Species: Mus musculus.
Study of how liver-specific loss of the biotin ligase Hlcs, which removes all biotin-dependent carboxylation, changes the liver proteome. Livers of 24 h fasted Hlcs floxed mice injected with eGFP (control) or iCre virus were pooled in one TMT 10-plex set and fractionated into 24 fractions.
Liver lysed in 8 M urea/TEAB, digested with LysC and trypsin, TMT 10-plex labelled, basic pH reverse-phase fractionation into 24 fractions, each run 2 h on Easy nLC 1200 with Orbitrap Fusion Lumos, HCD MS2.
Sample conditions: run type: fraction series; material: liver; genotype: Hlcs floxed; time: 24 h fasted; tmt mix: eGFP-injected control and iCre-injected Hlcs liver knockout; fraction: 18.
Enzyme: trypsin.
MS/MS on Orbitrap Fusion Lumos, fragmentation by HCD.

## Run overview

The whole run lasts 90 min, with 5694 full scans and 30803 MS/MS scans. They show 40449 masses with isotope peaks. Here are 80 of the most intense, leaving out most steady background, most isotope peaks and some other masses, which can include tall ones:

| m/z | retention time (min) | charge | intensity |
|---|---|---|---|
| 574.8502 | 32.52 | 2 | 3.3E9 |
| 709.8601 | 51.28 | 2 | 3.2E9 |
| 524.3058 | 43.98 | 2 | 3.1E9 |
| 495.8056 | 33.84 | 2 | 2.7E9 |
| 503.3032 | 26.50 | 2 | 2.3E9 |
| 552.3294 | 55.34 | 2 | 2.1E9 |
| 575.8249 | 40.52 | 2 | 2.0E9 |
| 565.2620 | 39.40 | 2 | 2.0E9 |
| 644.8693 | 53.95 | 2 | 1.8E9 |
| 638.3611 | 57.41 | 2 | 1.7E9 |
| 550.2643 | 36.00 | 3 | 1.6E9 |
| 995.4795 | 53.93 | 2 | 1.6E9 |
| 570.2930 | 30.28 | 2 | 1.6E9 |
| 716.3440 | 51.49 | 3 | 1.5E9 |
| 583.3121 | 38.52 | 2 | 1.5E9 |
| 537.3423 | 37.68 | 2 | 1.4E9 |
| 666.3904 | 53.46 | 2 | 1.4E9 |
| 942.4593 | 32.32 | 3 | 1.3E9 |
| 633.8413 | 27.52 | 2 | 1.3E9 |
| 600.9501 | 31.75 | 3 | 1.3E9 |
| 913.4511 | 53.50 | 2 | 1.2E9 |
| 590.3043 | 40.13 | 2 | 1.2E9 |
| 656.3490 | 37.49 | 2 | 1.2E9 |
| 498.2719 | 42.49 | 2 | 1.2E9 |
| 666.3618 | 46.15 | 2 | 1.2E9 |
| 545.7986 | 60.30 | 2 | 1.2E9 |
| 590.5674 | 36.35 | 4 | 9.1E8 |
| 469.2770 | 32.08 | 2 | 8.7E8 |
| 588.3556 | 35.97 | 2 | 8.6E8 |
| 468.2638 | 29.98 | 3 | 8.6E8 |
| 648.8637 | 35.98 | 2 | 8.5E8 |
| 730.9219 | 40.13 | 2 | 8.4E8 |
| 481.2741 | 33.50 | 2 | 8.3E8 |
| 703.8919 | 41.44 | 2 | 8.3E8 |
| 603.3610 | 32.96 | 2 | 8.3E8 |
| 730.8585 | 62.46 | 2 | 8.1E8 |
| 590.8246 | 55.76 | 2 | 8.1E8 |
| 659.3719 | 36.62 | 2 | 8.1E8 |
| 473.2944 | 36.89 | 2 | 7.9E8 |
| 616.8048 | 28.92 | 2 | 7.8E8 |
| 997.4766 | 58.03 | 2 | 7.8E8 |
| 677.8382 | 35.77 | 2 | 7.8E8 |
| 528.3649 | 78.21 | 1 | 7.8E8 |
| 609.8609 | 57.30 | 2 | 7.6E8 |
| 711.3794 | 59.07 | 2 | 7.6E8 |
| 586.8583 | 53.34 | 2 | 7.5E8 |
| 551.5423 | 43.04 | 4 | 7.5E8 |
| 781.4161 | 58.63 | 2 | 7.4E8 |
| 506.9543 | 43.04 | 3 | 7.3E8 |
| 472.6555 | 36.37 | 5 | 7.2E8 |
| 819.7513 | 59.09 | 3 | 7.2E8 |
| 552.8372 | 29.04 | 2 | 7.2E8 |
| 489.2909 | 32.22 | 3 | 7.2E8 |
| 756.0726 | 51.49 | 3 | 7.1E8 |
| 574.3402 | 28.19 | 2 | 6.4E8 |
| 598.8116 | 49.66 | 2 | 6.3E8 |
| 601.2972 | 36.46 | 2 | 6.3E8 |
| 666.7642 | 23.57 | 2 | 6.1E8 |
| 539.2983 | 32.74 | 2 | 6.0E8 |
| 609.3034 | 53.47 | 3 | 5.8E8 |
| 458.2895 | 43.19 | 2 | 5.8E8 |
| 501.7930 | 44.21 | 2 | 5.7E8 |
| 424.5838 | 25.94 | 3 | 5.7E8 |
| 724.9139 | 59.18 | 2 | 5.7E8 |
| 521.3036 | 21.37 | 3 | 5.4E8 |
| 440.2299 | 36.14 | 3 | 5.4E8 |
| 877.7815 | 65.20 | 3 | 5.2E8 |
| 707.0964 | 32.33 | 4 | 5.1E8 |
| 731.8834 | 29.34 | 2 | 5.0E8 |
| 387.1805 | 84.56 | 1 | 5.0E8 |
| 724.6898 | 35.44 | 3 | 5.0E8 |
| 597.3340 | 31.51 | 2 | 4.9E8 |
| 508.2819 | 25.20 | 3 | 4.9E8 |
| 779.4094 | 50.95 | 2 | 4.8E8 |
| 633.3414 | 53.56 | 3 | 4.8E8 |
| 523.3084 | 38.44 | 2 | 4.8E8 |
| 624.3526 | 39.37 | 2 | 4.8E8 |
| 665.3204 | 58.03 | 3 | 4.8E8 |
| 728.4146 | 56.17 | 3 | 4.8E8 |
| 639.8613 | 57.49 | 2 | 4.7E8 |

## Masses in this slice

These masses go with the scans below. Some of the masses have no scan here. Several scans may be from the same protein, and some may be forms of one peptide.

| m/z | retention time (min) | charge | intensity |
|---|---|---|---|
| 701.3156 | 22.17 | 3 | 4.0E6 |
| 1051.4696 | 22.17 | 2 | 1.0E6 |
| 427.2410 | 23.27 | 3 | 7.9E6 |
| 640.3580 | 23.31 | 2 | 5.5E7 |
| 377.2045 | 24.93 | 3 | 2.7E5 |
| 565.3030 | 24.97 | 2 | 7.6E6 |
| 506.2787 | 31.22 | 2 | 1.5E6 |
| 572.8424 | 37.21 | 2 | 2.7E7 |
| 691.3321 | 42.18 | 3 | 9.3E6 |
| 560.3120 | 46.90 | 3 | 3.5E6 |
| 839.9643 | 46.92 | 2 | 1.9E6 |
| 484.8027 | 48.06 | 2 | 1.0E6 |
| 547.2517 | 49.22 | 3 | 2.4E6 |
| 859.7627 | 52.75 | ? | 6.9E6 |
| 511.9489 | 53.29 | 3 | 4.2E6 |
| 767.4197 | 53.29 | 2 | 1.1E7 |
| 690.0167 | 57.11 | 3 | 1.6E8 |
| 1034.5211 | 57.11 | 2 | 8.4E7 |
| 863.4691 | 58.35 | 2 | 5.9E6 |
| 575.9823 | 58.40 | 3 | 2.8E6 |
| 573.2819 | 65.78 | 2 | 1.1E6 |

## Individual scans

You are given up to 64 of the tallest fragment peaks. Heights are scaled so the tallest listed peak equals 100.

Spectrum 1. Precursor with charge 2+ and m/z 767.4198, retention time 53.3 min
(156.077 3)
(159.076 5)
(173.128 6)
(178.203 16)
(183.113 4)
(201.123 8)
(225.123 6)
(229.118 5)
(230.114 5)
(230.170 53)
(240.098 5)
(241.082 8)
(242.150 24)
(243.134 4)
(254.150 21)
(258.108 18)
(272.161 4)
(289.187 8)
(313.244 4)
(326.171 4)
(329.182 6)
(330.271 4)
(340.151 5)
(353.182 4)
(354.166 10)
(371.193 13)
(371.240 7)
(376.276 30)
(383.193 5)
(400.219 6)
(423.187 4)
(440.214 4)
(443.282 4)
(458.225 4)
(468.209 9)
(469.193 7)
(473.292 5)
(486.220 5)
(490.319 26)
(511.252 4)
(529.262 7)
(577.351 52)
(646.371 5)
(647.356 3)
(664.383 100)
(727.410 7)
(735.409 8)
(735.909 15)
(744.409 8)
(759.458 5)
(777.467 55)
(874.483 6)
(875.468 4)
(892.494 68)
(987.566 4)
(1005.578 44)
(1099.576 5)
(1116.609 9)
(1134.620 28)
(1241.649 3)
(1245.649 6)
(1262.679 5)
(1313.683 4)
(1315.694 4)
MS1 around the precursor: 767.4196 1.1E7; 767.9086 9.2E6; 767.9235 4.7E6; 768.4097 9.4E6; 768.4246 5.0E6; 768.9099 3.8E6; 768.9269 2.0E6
Candidate sequences:
1. ASLQELDLSSNK[+229.1629]	very strong, 99%
Annotated peaks: 159.076 (b2) | 173.128 (int(SL-CO)) | 183.113 (int(SL-H2O)) | 201.123 (int(SL)) | 225.123 (int(EL-H2O)) | 229.118 (int(LD)) | 230.114 (int(QE-CO)) | 230.170 (whole tag) | 240.098 (int(QE-H2O)) | 242.150 (int(LQ)) | 243.134 (int(EL)) | 254.150 (b3-H2O) | 258.108 (int(QE)) | 272.161 (b3) | 329.182 (int(SLQ)) | 353.182 (int(LQE-H2O)) | 371.193 (int(LQE)) | 376.276 (y1) | 383.193 (b4-NH3) | 400.219 (b4) | 458.225 (int(SLQE)) | 473.292 (y2-NH3) | 486.220 (int(QELD)) | 490.319 (y2) | 511.252 (b5-H2O) | 529.262 (b5) | 577.351 (y3) | 646.371 (y4-H2O) | 647.356 (y4-NH3) | 664.383 (y4) | 759.458 (y5-H2O) | 777.467 (y5) | 874.483 (y6-H2O) | 875.468 (y6-NH3) | 892.494 (y6) | 987.566 (y7-H2O) | 1005.578 (y7) | 1116.609 (y8-H2O) | 1134.620 (y8) | 1245.649 (y9-NH3) | 1262.679 (y9)

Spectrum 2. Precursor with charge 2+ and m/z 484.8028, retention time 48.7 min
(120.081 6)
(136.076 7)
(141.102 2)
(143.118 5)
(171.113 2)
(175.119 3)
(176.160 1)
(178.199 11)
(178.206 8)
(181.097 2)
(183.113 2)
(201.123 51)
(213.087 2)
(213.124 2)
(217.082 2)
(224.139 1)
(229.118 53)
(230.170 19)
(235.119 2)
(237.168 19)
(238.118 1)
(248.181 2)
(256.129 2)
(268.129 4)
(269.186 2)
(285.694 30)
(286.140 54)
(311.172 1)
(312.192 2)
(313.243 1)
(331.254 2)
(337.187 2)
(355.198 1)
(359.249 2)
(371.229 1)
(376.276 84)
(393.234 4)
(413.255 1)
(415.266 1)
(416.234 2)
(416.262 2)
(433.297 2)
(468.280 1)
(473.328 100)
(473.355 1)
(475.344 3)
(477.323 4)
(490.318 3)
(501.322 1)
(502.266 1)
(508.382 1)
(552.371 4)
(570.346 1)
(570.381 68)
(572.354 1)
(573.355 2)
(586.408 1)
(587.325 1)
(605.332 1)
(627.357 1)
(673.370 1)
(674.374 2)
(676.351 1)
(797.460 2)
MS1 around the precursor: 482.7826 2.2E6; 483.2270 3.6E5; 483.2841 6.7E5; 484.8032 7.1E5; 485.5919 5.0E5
Candidate sequences:
1. DLGLPPK[+229.1629]	strong, 95%
Annotated peaks: 143.118 (int(LG-CO)) | 171.113 (int(LG)) | 201.123 (a2) | 229.118 (b2) | 230.170 (whole tag) | 268.129 (b3-H2O) | 286.140 (b3) | 359.249 (y1-NH3) | 376.276 (y1) | 473.328 (y2) | 552.371 (y3-H2O) | 570.381 (y3)

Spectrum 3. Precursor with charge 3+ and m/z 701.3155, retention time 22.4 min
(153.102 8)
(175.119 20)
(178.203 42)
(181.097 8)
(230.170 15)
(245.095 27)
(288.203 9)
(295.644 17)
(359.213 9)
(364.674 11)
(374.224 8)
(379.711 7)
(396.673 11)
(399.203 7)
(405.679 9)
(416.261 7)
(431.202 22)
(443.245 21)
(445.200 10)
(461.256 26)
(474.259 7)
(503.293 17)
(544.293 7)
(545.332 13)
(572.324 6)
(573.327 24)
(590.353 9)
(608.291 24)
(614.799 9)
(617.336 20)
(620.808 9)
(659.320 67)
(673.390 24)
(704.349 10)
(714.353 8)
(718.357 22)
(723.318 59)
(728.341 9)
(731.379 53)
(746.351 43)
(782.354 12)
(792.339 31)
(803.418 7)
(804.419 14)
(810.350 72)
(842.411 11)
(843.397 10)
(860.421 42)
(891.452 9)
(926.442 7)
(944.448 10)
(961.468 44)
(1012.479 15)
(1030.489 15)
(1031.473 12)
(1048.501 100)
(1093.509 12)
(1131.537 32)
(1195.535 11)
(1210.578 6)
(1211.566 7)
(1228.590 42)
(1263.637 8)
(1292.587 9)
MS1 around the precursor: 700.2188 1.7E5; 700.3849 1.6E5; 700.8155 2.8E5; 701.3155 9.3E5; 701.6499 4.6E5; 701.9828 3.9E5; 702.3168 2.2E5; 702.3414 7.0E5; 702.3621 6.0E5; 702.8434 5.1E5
Candidate sequences:
1. [+229.1629]-SGSM[+15.9949]DSPM[+15.9949]STENNSQLR	very strong, 99%
Annotated peaks: 175.119 (y1) | 230.170 (whole tag) | 245.095 (int(PM[+15.9949])) | 288.203 (y2) | 374.224 (b2) | 416.261 (y3) | 443.245 (b3-H2O) | 461.256 (b3) | 503.293 (y4) | 544.293 (b4-CH4SO) | 608.291 (b4) | 617.336 (y5) | 659.320 (b5-CH4SO) | 714.353 (y6-NH3) | 723.318 (b5) | 731.379 (y6) | 746.351 (b6-CH4SO) | 782.354 (a6) | 792.339 (b6-H2O) | 810.350 (b6) | 842.411 (y7-H2O) | 843.397 (y7-NH3) | 860.421 (y7) | 944.448 (y8-NH3) | 961.468 (y8) | 1030.489 (y9-H2O) | 1031.473 (y9-NH3) | 1048.501 (y9) | 1131.537 (y10-CH4SO) | 1195.535 (y10) | 1228.590 (y11-CH4SO) | 1292.587 (y11)

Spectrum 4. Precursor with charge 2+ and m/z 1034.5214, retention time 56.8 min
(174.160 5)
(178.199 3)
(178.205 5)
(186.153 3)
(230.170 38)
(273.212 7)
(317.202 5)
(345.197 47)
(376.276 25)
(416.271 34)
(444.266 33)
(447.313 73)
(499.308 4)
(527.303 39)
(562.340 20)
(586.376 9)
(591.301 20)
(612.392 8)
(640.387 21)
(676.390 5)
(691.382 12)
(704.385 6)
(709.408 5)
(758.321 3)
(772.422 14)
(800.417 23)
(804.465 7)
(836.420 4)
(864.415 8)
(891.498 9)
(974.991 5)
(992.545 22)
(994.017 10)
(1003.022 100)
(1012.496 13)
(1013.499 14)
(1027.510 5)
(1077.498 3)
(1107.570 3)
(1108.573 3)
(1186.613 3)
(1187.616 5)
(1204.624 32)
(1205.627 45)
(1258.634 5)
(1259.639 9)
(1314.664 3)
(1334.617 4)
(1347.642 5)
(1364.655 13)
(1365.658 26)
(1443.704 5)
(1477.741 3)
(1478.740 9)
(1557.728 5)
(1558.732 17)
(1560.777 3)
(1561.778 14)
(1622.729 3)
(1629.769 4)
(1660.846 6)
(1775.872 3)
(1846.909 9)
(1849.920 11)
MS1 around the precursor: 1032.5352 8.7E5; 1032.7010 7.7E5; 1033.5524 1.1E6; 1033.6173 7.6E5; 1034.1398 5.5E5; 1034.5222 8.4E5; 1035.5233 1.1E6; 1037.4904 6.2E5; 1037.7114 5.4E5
Candidate sequences:
1. [+229.1629]-DVM[+15.9949]IC[+57.0215]PDTSLEDAK[+229.1629]	very strong, 99%
Annotated peaks: 230.170 (whole tag) | 317.202 (a1) | 345.197 (b1) | 376.276 (y1) | 416.271 (a2) | 444.266 (b2) | 447.313 (y2) | 527.303 (b3-CH4SO) | 562.340 (y3) | 591.301 (b3) | 640.387 (b4-CH4SO) | 676.390 (a4) | 691.382 (y4) | 704.385 (b4) | 800.417 (b5-CH4SO) | 804.465 (y5) | 836.420 (a5) | 864.415 (b5) | 891.498 (y6) | 992.545 (y7) | 1012.496 (b7-CH4SO) | 1013.499 (b7-CH4SO iso1) | 1107.570 (y8) | 1108.573 (y8 iso1) | 1186.613 (y9-H2O) | 1187.616 (y9-H2O iso1) | 1204.624 (y9) | 1205.627 (y9 iso1) | 1347.642 (y10-NH3) | 1364.655 (y10) | 1477.741 (y11) | 1557.728 (b12-CH4SO) | 1560.777 (y12-CH4SO)

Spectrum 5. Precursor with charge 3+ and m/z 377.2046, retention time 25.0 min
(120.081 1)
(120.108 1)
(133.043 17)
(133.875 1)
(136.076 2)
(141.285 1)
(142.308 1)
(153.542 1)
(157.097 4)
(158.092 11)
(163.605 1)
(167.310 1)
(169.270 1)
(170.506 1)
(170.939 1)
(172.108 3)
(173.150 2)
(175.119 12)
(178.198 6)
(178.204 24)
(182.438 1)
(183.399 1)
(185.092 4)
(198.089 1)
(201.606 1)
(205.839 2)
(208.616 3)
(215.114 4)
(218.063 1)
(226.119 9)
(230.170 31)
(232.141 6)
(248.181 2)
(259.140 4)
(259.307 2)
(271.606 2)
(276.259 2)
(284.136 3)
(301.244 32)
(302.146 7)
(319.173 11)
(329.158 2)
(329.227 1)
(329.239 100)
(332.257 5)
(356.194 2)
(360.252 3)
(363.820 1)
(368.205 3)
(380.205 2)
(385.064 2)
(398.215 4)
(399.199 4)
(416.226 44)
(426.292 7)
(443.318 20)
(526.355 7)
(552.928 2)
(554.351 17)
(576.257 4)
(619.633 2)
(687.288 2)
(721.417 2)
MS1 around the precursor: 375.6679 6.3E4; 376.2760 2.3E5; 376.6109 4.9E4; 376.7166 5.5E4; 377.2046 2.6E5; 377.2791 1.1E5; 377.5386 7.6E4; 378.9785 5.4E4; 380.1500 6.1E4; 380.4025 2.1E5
Candidate sequences:
1. [+229.1629]-VPQC[+57.0215]PSGR	very strong, 99%
Annotated peaks: 133.043 (immonium C(cam)) | 157.097 (int(PS-CO)) | 158.092 (y1-NH3) | 175.119 (y1) | 185.092 (int(PS)) | 208.616 (y4(2+)) | 215.114 (y2-NH3) | 226.119 (int(PQ)) | 230.170 (whole tag) | 232.141 (y2) | 301.244 (a1) | 302.146 (y3-NH3) | 319.173 (y3) | 329.239 (b1) | 398.215 (y4-H2O) | 399.199 (y4-NH3) | 416.226 (y4) | 426.292 (b2) | 526.355 (a3) | 554.351 (b3) | 576.257 (y5) | 687.288 (y6-NH3)

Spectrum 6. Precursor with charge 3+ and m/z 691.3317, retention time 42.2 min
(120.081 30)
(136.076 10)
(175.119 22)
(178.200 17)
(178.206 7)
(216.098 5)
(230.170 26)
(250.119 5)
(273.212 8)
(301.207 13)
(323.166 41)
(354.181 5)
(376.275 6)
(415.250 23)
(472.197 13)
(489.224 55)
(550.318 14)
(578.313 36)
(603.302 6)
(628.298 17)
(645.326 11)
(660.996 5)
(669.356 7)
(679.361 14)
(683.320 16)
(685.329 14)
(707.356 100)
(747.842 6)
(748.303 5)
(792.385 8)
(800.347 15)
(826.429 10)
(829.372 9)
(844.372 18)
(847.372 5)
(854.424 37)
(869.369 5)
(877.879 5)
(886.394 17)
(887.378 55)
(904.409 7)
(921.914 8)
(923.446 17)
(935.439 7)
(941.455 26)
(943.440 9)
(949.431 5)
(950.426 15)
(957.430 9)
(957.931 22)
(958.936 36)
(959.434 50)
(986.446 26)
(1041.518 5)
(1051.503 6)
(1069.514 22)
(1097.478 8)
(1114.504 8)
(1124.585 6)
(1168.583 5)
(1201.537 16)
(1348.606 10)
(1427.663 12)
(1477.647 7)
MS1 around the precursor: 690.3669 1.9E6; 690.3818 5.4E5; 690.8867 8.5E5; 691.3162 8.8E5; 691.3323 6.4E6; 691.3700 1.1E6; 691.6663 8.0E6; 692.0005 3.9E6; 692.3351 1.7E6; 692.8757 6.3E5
Candidate sequences:
1. [+229.1629]-ANYEFSQVSGDRPGC[+57.0215]R	very strong, 99%
Annotated peaks: 120.081 (immonium F) | 136.076 (immonium Y) | 175.119 (y1) | 216.098 (int(SQ)) | 230.170 (whole tag) | 273.212 (a1) | 301.207 (b1) | 323.166 (y5(2+)) | 415.250 (b2) | 472.197 (y4-NH3) | 489.224 (y4) | 550.318 (a3) | 578.313 (b3) | 628.298 (y5-NH3) | 645.326 (y5) | 679.361 (a4) | 683.320 (y12(2+)) | 685.329 (precursor-H2O(3+)) | 707.356 (b4) | 747.842 (y13(2+)) | 792.385 (b12(2+)) | 800.347 (y7-NH3) | 826.429 (a5) | 829.372 (y14(2+)) | 854.424 (b5) | 877.879 (y15-NH3(2+)) | 886.394 (y15(2+)) | 887.378 (y8-NH3) | 904.409 (y8) | 923.446 (b6-H2O) | 941.455 (b6) | 949.431 (b15(2+)) | 986.446 (y9-NH3) | 1041.518 (a7) | 1051.503 (b7-H2O) | 1069.514 (b7) | 1114.504 (y10-NH3) | 1168.583 (b8) | 1201.537 (y11-NH3) | 1348.606 (y12-NH3) | 1427.663 (b11) | 1477.647 (y13-NH3)

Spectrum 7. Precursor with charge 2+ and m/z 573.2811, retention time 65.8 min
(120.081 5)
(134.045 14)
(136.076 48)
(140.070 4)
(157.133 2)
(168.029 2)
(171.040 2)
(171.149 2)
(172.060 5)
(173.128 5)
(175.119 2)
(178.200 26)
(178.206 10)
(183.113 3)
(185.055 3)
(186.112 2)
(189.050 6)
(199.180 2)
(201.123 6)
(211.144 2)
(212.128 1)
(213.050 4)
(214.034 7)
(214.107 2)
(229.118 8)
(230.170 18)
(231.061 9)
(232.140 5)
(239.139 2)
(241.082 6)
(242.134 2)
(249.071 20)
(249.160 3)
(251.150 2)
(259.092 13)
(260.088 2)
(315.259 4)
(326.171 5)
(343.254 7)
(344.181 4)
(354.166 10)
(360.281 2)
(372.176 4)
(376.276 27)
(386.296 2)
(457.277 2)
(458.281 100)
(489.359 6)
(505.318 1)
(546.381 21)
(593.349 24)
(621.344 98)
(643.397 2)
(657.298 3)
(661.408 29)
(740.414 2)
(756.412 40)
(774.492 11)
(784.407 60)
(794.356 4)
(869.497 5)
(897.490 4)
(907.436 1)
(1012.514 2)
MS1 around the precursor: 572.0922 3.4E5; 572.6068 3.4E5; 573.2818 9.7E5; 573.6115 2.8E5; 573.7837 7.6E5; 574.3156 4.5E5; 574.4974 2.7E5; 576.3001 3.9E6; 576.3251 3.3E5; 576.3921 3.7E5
Candidate sequences:
1. [+229.1629]-LDYYLDD	moderate, 80%
Annotated peaks: 134.045 (y1) | 136.076 (immonium Y) | 201.123 (int(LD-CO)) | 229.118 (int(LD)) | 230.170 (whole tag) | 231.061 (y2-H2O) | 249.071 (y2) | 315.259 (a1) | 343.254 (b1) | 458.281 (b2) | 593.349 (a3) | 621.344 (b3) | 756.412 (a4) | 784.407 (b4) | 869.497 (a5) | 897.490 (b5) | 1012.514 (b6)

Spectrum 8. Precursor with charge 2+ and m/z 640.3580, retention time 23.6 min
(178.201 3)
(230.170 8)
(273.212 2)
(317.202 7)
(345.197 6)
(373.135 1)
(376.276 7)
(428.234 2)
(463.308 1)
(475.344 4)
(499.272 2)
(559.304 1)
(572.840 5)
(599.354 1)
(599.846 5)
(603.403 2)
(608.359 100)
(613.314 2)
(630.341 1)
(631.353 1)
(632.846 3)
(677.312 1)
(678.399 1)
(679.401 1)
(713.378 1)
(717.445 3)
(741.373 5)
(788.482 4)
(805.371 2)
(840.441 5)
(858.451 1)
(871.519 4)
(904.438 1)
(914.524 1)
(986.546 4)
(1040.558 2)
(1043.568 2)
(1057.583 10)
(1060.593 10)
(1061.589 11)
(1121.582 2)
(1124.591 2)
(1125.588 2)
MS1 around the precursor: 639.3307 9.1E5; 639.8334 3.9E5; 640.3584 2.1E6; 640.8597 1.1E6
Candidate sequences:
1. [+229.1629]-DM[+15.9949]ANQVK[+229.1629]	very strong, 99%
Annotated peaks: 230.170 (whole tag) | 317.202 (a1) | 345.197 (b1) | 376.276 (y1) | 428.234 (b2-CH4SO) | 475.344 (y2) | 499.272 (b3-CH4SO) | 603.403 (y3) | 608.359 (precursor-CH4SO(2+)) | 613.314 (b4-CH4SO) | 631.353 (precursor-H2O(2+)) | 677.312 (b4) | 717.445 (y4) | 741.373 (b5-CH4SO) | 788.482 (y5) | 805.371 (b5) | 840.441 (b6-CH4SO) | 871.519 (y6-CH4SO) | 904.438 (b6)

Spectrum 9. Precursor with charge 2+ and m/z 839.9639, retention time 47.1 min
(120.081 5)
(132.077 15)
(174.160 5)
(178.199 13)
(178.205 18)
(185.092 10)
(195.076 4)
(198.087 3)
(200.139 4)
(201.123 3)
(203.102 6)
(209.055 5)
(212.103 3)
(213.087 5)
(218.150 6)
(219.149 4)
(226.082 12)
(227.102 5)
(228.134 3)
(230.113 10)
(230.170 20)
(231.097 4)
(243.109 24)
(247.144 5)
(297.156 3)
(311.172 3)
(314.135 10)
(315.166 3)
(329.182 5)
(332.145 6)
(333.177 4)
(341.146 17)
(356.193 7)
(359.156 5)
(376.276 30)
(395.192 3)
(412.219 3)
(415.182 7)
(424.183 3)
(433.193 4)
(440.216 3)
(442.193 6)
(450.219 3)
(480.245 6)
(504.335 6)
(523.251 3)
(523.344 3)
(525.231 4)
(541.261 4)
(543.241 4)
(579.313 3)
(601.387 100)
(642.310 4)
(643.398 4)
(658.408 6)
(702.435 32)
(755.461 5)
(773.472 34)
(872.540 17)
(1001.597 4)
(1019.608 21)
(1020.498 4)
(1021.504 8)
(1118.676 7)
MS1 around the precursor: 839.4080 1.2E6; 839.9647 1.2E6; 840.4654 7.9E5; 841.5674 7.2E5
Candidate sequences:
1. TTETQVFVATPQK[+229.1629]	very strong, 99%
Annotated peaks: 120.081 (immonium F) | 185.092 (b2-H2O) | 200.139 (int(QV-CO)) | 203.102 (b2) | 212.103 (int(TQ-H2O)) | 213.087 (int(TE-H2O)) | 219.149 (int(VF-CO)) | 228.134 (int(QV)) | 230.113 (int(TQ)) | 230.170 (whole tag) | 231.097 (int(TE)) | 247.144 (int(VF)) | 311.172 (int(TQV-H2O)) | 314.135 (b3-H2O) | 329.182 (int(TQV)) | 332.145 (b3) | 341.146 (int(ETQ-H2O)) | 359.156 (int(ETQ)) | 376.276 (y1) | 415.182 (b4-H2O) | 433.193 (b4) | 504.335 (y2) | 543.241 (b5-H2O) | 601.387 (y3) | 642.310 (b6-H2O) | 702.435 (y4) | 755.461 (y5-H2O) | 773.472 (y5) | 872.540 (y6) | 1001.597 (y7-H2O) | 1019.608 (y7) | 1118.676 (y8)

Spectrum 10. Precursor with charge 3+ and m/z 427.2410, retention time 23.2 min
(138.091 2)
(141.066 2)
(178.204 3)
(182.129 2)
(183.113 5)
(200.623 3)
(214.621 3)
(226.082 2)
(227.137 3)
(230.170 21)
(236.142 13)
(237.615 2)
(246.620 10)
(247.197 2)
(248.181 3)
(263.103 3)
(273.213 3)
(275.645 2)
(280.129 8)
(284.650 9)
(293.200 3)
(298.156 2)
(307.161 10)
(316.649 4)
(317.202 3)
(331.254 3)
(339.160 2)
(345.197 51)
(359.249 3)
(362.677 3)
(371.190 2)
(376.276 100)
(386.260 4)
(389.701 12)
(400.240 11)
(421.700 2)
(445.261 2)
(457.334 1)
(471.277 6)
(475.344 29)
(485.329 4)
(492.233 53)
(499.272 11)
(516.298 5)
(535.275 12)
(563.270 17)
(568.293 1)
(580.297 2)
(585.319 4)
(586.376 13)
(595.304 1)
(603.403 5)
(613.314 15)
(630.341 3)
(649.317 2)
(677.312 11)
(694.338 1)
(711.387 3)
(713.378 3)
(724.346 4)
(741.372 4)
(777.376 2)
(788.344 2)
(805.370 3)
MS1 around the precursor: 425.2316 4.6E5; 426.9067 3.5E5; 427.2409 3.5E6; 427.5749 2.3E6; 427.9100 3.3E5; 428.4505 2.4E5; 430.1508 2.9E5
Same neutral mass as scan 8, in a different charge state and at about the same time. Recurring here: scan 8's b1, b4, b5, y1, y2 and y3.
Candidate sequences:
1. [+229.1629]-DM[+15.9949]ANQVK[+229.1629]	very strong, 99%
Annotated peaks: 230.170 (whole tag) | 317.202 (a1) | 345.197 (b1) | 359.249 (y1-NH3) | 376.276 (y1) | 457.334 (y2-H2O) | 475.344 (y2) | 492.233 (b2) | 499.272 (b3-CH4SO) | 535.275 (a3) | 563.270 (b3) | 586.376 (y3-NH3) | 603.403 (y3) | 613.314 (b4-CH4SO) | 649.317 (a4) | 677.312 (b4) | 741.372 (b5-CH4SO) | 777.376 (a5) | 788.344 (b5-NH3) | 805.370 (b5)

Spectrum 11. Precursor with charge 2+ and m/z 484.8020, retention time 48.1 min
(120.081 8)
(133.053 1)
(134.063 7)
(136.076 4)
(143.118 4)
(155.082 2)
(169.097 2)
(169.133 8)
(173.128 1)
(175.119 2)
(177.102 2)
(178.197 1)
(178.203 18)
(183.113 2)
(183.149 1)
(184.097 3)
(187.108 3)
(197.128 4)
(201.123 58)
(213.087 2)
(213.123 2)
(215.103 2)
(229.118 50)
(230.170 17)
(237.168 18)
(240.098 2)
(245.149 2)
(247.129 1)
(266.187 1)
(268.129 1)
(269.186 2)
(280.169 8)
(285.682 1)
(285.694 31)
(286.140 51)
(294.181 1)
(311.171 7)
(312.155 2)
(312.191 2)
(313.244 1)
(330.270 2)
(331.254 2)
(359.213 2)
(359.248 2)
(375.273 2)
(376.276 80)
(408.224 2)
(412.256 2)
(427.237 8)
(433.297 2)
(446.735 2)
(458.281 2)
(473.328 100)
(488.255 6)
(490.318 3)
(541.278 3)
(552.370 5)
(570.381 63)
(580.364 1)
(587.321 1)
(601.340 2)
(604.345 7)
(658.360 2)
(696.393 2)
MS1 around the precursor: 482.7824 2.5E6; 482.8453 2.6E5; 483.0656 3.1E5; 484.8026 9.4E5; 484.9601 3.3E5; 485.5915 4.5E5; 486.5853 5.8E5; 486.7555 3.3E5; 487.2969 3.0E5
The same precursor as scan 2. Recurring here: that scan's b2, b3, y1, y2 and y3.
Candidate sequences:
1. DLGLPPK[+229.1629]	strong, 95%
Annotated peaks: 201.123 (a2) | 229.118 (b2) | 230.170 (whole tag) | 268.129 (b3-H2O) | 286.140 (b3) | 359.248 (y1-NH3) | 376.276 (y1) | 473.328 (y2) | 552.370 (y3-H2O) | 570.381 (y3)

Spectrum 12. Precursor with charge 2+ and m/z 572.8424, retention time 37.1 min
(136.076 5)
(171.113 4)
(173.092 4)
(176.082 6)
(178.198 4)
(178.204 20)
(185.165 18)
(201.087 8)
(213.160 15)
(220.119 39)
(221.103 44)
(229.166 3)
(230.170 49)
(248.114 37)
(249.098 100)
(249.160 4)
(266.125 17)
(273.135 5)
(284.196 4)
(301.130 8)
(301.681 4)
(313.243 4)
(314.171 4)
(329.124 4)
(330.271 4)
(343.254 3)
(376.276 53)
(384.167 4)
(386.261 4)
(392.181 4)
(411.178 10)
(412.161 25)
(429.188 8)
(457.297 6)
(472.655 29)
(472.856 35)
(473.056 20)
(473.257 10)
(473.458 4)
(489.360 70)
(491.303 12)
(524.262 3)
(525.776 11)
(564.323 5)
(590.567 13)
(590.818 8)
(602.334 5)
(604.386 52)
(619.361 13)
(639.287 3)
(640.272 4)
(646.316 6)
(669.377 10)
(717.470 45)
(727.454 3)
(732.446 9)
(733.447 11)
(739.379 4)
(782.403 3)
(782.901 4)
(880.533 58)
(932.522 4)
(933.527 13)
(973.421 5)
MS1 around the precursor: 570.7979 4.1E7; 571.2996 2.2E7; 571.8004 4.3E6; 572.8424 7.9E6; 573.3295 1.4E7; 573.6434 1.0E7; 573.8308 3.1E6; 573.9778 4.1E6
Candidate sequences:
1. IVAELQDK[+229.1629]	strong, 85%
Annotated peaks: 185.165 (a2) | 213.160 (b2) | 230.170 (whole tag) | 284.196 (b3) | 376.276 (y1) | 491.303 (y2) | 602.334 (y3-NH3) | 619.361 (y3) | 732.446 (y4) | 932.522 (y6)

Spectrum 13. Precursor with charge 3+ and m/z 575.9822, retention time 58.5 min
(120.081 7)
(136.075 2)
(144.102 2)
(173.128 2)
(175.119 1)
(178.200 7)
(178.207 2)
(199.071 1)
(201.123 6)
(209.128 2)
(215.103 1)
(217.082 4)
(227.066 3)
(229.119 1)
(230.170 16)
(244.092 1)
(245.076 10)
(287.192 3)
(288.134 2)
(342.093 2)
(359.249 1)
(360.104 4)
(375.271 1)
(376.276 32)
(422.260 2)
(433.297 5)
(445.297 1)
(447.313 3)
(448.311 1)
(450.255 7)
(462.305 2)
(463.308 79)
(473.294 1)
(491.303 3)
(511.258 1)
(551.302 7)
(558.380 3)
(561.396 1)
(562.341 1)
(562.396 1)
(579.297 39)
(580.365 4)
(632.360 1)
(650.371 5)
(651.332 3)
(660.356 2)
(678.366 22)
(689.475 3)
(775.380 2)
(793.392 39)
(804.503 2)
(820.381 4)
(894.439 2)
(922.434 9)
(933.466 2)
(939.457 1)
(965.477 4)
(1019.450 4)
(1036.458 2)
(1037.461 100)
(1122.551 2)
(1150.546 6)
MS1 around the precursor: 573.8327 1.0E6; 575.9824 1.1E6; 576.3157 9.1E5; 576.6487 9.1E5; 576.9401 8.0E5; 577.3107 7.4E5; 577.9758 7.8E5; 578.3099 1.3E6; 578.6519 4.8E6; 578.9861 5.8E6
Candidate sequences:
1. [+229.1629]-GYEVDEDIISK[+229.1629]	very strong, 99%
Annotated peaks: 136.075 (immonium Y) | 173.128 (int(IS-CO)) | 201.123 (int(IS)) | 215.103 (int(VD)) | 217.082 (int(DE-CO)) | 227.066 (int(DE-H2O)) | 229.119 (int(EV)) | 230.170 (whole tag) | 245.076 (int(DE)) | 287.192 (b1) | 342.093 (int(DED-H2O)) | 359.249 (y1-NH3) | 360.104 (int(DED)) | 376.276 (y1) | 422.260 (a2) | 445.297 (y2-H2O) | 450.255 (b2) | 463.308 (y2) | 551.302 (a3) | 558.380 (y3-H2O) | 579.297 (b3) | 650.371 (a4) | 660.356 (b4-H2O) | 678.366 (b4) | 689.475 (y4) | 775.380 (b5-H2O) | 793.392 (b5) | 804.503 (y5) | 894.439 (a6) | 922.434 (b6) | 1019.450 (b7-H2O) | 1037.461 (b7) | 1122.551 (a8) | 1150.546 (b8)

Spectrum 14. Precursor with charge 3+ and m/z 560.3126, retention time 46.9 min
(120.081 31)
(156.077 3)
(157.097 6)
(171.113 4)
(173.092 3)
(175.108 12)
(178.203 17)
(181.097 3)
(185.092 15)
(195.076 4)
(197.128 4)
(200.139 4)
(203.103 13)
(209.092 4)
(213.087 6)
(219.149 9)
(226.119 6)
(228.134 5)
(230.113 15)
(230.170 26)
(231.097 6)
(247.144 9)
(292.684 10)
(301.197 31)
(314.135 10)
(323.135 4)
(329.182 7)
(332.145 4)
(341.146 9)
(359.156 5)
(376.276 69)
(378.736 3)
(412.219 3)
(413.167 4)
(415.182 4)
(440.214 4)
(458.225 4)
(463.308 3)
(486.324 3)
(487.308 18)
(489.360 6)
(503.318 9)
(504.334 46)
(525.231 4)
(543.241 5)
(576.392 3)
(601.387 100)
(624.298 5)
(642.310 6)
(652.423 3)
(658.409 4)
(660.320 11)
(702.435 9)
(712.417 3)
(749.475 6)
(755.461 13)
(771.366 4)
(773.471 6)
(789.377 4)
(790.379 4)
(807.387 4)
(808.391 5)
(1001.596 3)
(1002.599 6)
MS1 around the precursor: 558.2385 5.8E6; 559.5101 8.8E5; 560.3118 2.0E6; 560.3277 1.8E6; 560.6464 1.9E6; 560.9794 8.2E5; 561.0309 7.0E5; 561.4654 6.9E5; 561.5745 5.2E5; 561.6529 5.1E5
Same neutral mass as scan 9, in a different charge state and at about the same time. Shared peaks include scan 9's b2, b3, y1, y2, y3, y4 and y5.
Candidate sequences:
1. TTETQVFVATPQK[+229.1629]	very strong, 99%
Annotated peaks: 120.081 (immonium F) | 171.113 (int(VA)) | 173.092 (int(AT)) | 175.108 (a2) | 185.092 (b2-H2O) | 200.139 (int(QV-CO)) | 203.103 (b2) | 213.087 (int(TE-H2O)) | 219.149 (int(VF-CO)) | 226.119 (int(PQ)) | 228.134 (int(QV)) | 230.113 (int(TQ)) | 230.170 (whole tag) | 231.097 (int(TE)) | 247.144 (int(VF)) | 292.684 (y3-NH3(2+)) | 301.197 (y3(2+)) | 314.135 (b3-H2O) | 329.182 (int(TQV)) | 332.145 (b3) | 341.146 (int(ETQ-H2O)) | 359.156 (int(ETQ)) | 376.276 (y1) | 415.182 (b4-H2O) | 458.225 (int(ETQV)) | 486.324 (y2-H2O) | 487.308 (y2-NH3) | 504.334 (y2) | 543.241 (b5-H2O) | 601.387 (y3) | 642.310 (b6-H2O) | 660.320 (b6) | 702.435 (y4) | 755.461 (y5-H2O) | 773.471 (y5) | 789.377 (b7-H2O) | 807.387 (b7) | 1001.596 (y7-H2O)

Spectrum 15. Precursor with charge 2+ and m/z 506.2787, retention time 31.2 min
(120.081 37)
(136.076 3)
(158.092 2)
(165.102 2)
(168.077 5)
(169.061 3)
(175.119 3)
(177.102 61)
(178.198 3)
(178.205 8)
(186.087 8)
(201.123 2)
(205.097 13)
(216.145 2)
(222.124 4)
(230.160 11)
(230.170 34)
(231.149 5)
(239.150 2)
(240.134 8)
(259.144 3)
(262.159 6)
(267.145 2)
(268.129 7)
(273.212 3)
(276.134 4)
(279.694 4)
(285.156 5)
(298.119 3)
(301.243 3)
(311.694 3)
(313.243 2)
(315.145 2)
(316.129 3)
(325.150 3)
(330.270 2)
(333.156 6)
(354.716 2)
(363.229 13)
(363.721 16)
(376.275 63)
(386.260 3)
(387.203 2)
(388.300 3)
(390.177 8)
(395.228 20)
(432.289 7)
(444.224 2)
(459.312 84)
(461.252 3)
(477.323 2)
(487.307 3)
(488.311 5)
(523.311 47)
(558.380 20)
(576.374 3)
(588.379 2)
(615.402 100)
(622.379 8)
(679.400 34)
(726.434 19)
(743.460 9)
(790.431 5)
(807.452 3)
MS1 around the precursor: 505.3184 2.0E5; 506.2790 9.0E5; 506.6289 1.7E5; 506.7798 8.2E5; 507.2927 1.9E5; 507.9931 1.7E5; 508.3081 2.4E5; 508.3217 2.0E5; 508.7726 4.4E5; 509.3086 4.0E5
Candidate sequences:
1. GFQGVM[+15.9949]K[+229.1629]	very strong, 99%
Annotated peaks: 120.081 (immonium F) | 177.102 (a2) | 205.097 (b2) | 230.170 (whole tag) | 285.156 (int(QGV)) | 315.145 (b3-H2O) | 316.129 (b3-NH3) | 333.156 (b3) | 376.275 (y1) | 390.177 (b4) | 459.312 (y2-CH4SO) | 523.311 (y2) | 558.380 (y3-CH4SO) | 615.402 (y4-CH4SO) | 622.379 (y3) | 679.400 (y4) | 743.460 (y5-CH4SO) | 790.431 (y5-NH3) | 807.452 (y5)

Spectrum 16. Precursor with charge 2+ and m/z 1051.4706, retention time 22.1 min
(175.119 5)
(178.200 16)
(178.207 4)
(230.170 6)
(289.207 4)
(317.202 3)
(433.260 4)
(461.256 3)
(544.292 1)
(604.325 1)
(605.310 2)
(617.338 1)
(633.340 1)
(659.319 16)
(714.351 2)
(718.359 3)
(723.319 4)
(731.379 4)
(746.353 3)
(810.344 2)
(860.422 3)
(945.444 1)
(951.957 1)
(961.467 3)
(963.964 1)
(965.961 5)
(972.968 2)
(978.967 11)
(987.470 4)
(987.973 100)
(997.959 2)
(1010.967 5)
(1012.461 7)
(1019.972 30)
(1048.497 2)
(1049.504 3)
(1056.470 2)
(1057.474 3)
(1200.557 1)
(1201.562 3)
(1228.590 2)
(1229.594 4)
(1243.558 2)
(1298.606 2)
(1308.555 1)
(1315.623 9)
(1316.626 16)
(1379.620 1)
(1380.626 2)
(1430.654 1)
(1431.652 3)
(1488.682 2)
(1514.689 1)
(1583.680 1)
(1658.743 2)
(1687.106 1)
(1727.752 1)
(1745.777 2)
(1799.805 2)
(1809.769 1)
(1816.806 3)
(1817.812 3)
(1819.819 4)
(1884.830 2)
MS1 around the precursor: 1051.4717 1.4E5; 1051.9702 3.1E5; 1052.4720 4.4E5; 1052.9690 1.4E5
Same neutral mass as scan 3, at another charge and at about the same time. The peaks in common include scan 3's b5, b6, y1, y5, y6, y7, y8 and y9.
Candidate sequences:
1. [+229.1629]-SGSM[+15.9949]DSPM[+15.9949]STENNSQLR	strong, 90%
Annotated peaks: 175.119 (y1) | 230.170 (whole tag) | 289.207 (a1) | 317.202 (b1) | 433.260 (a3) | 461.256 (b3) | 544.292 (b4-CH4SO) | 617.338 (y5) | 659.319 (b5-CH4SO) | 714.351 (y6-NH3) | 723.319 (b5) | 731.379 (y6) | 746.353 (b6-CH4SO) | 810.344 (b6) | 860.422 (y7) | 961.467 (y8) | 1048.497 (y9) | 1049.504 (y9 iso1) | 1228.590 (y11-CH4SO) | 1315.623 (y12-CH4SO) | 1379.620 (y12) | 1380.626 (y12 iso1) | 1430.654 (y13-CH4SO)

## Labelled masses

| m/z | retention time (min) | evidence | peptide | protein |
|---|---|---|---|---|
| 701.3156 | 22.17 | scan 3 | [+229.1629]-SGSM[+15.9949]DSPM[+15.9949]STENNSQLR | Vwa5a |
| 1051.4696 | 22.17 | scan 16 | [+229.1629]-SGSM[+15.9949]DSPM[+15.9949]STENNSQLR | Vwa5a |
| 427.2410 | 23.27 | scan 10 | [+229.1629]-DM[+15.9949]ANQVK[+229.1629] | Park7 |
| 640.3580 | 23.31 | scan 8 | [+229.1629]-DM[+15.9949]ANQVK[+229.1629] | Park7 |
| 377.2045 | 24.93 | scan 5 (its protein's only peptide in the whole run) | [+229.1629]-VPQC[+57.0215]PSGR | Adrm1 (rests on one peptide) |
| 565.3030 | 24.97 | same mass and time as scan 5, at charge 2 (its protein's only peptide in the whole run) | [+229.1629]-VPQC[+57.0215]PSGR | Adrm1 (rests on one peptide) |
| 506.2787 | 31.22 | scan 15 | GFQGVM[+15.9949]K[+229.1629] | Mrpl3 |
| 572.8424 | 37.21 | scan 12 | IVAELQDK[+229.1629] | Vwa5a |
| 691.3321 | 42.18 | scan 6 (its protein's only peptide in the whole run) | [+229.1629]-ANYEFSQVSGDRPGC[+57.0215]R | Cd38 (rests on one peptide) |
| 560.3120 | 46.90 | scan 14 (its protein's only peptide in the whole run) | TTETQVFVATPQK[+229.1629] | Hars2 (rests on one peptide) |
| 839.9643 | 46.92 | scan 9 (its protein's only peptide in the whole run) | TTETQVFVATPQK[+229.1629] | Hars2 (rests on one peptide) |
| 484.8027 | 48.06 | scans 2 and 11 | DLGLPPK[+229.1629] | Mrpl3 |
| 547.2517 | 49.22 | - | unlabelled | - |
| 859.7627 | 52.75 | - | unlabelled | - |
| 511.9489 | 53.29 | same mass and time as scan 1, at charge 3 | ASLQELDLSSNK[+229.1629] | Rnh1 |
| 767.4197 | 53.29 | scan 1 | ASLQELDLSSNK[+229.1629] | Rnh1 |
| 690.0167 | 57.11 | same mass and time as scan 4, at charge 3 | [+229.1629]-DVM[+15.9949]IC[+57.0215]PDTSLEDAK[+229.1629] | Park7 |
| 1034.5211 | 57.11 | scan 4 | [+229.1629]-DVM[+15.9949]IC[+57.0215]PDTSLEDAK[+229.1629] | Park7 |
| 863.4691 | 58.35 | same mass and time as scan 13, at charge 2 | [+229.1629]-GYEVDEDIISK[+229.1629] | Tor1a |
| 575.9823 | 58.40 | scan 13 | [+229.1629]-GYEVDEDIISK[+229.1629] | Tor1a |
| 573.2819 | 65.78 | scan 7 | [+229.1629]-LDYYLDD (uncertain) | Tor1a, if the peptide is right |

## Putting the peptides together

- Scans 2, 11 and 15: 2 peptides of Large ribosomal subunit protein uL3m (Mrpl3, Q99N95). These scans cover residues 167-173 and 214-220 of its 348 residues.
- Scans 3, 12 and 16: 2 peptides of von Willebrand factor A domain-containing protein 5A (Vwa5a, Q99KC8). These scans cover residues 73-80 and 289-305 of its 793 residues.
- Scans 4, 8 and 10: 2 peptides of Parkinson disease protein 7 homolog (Park7, Q99LX0). These scans cover residues 49-62 and 176-182 of its 189 residues.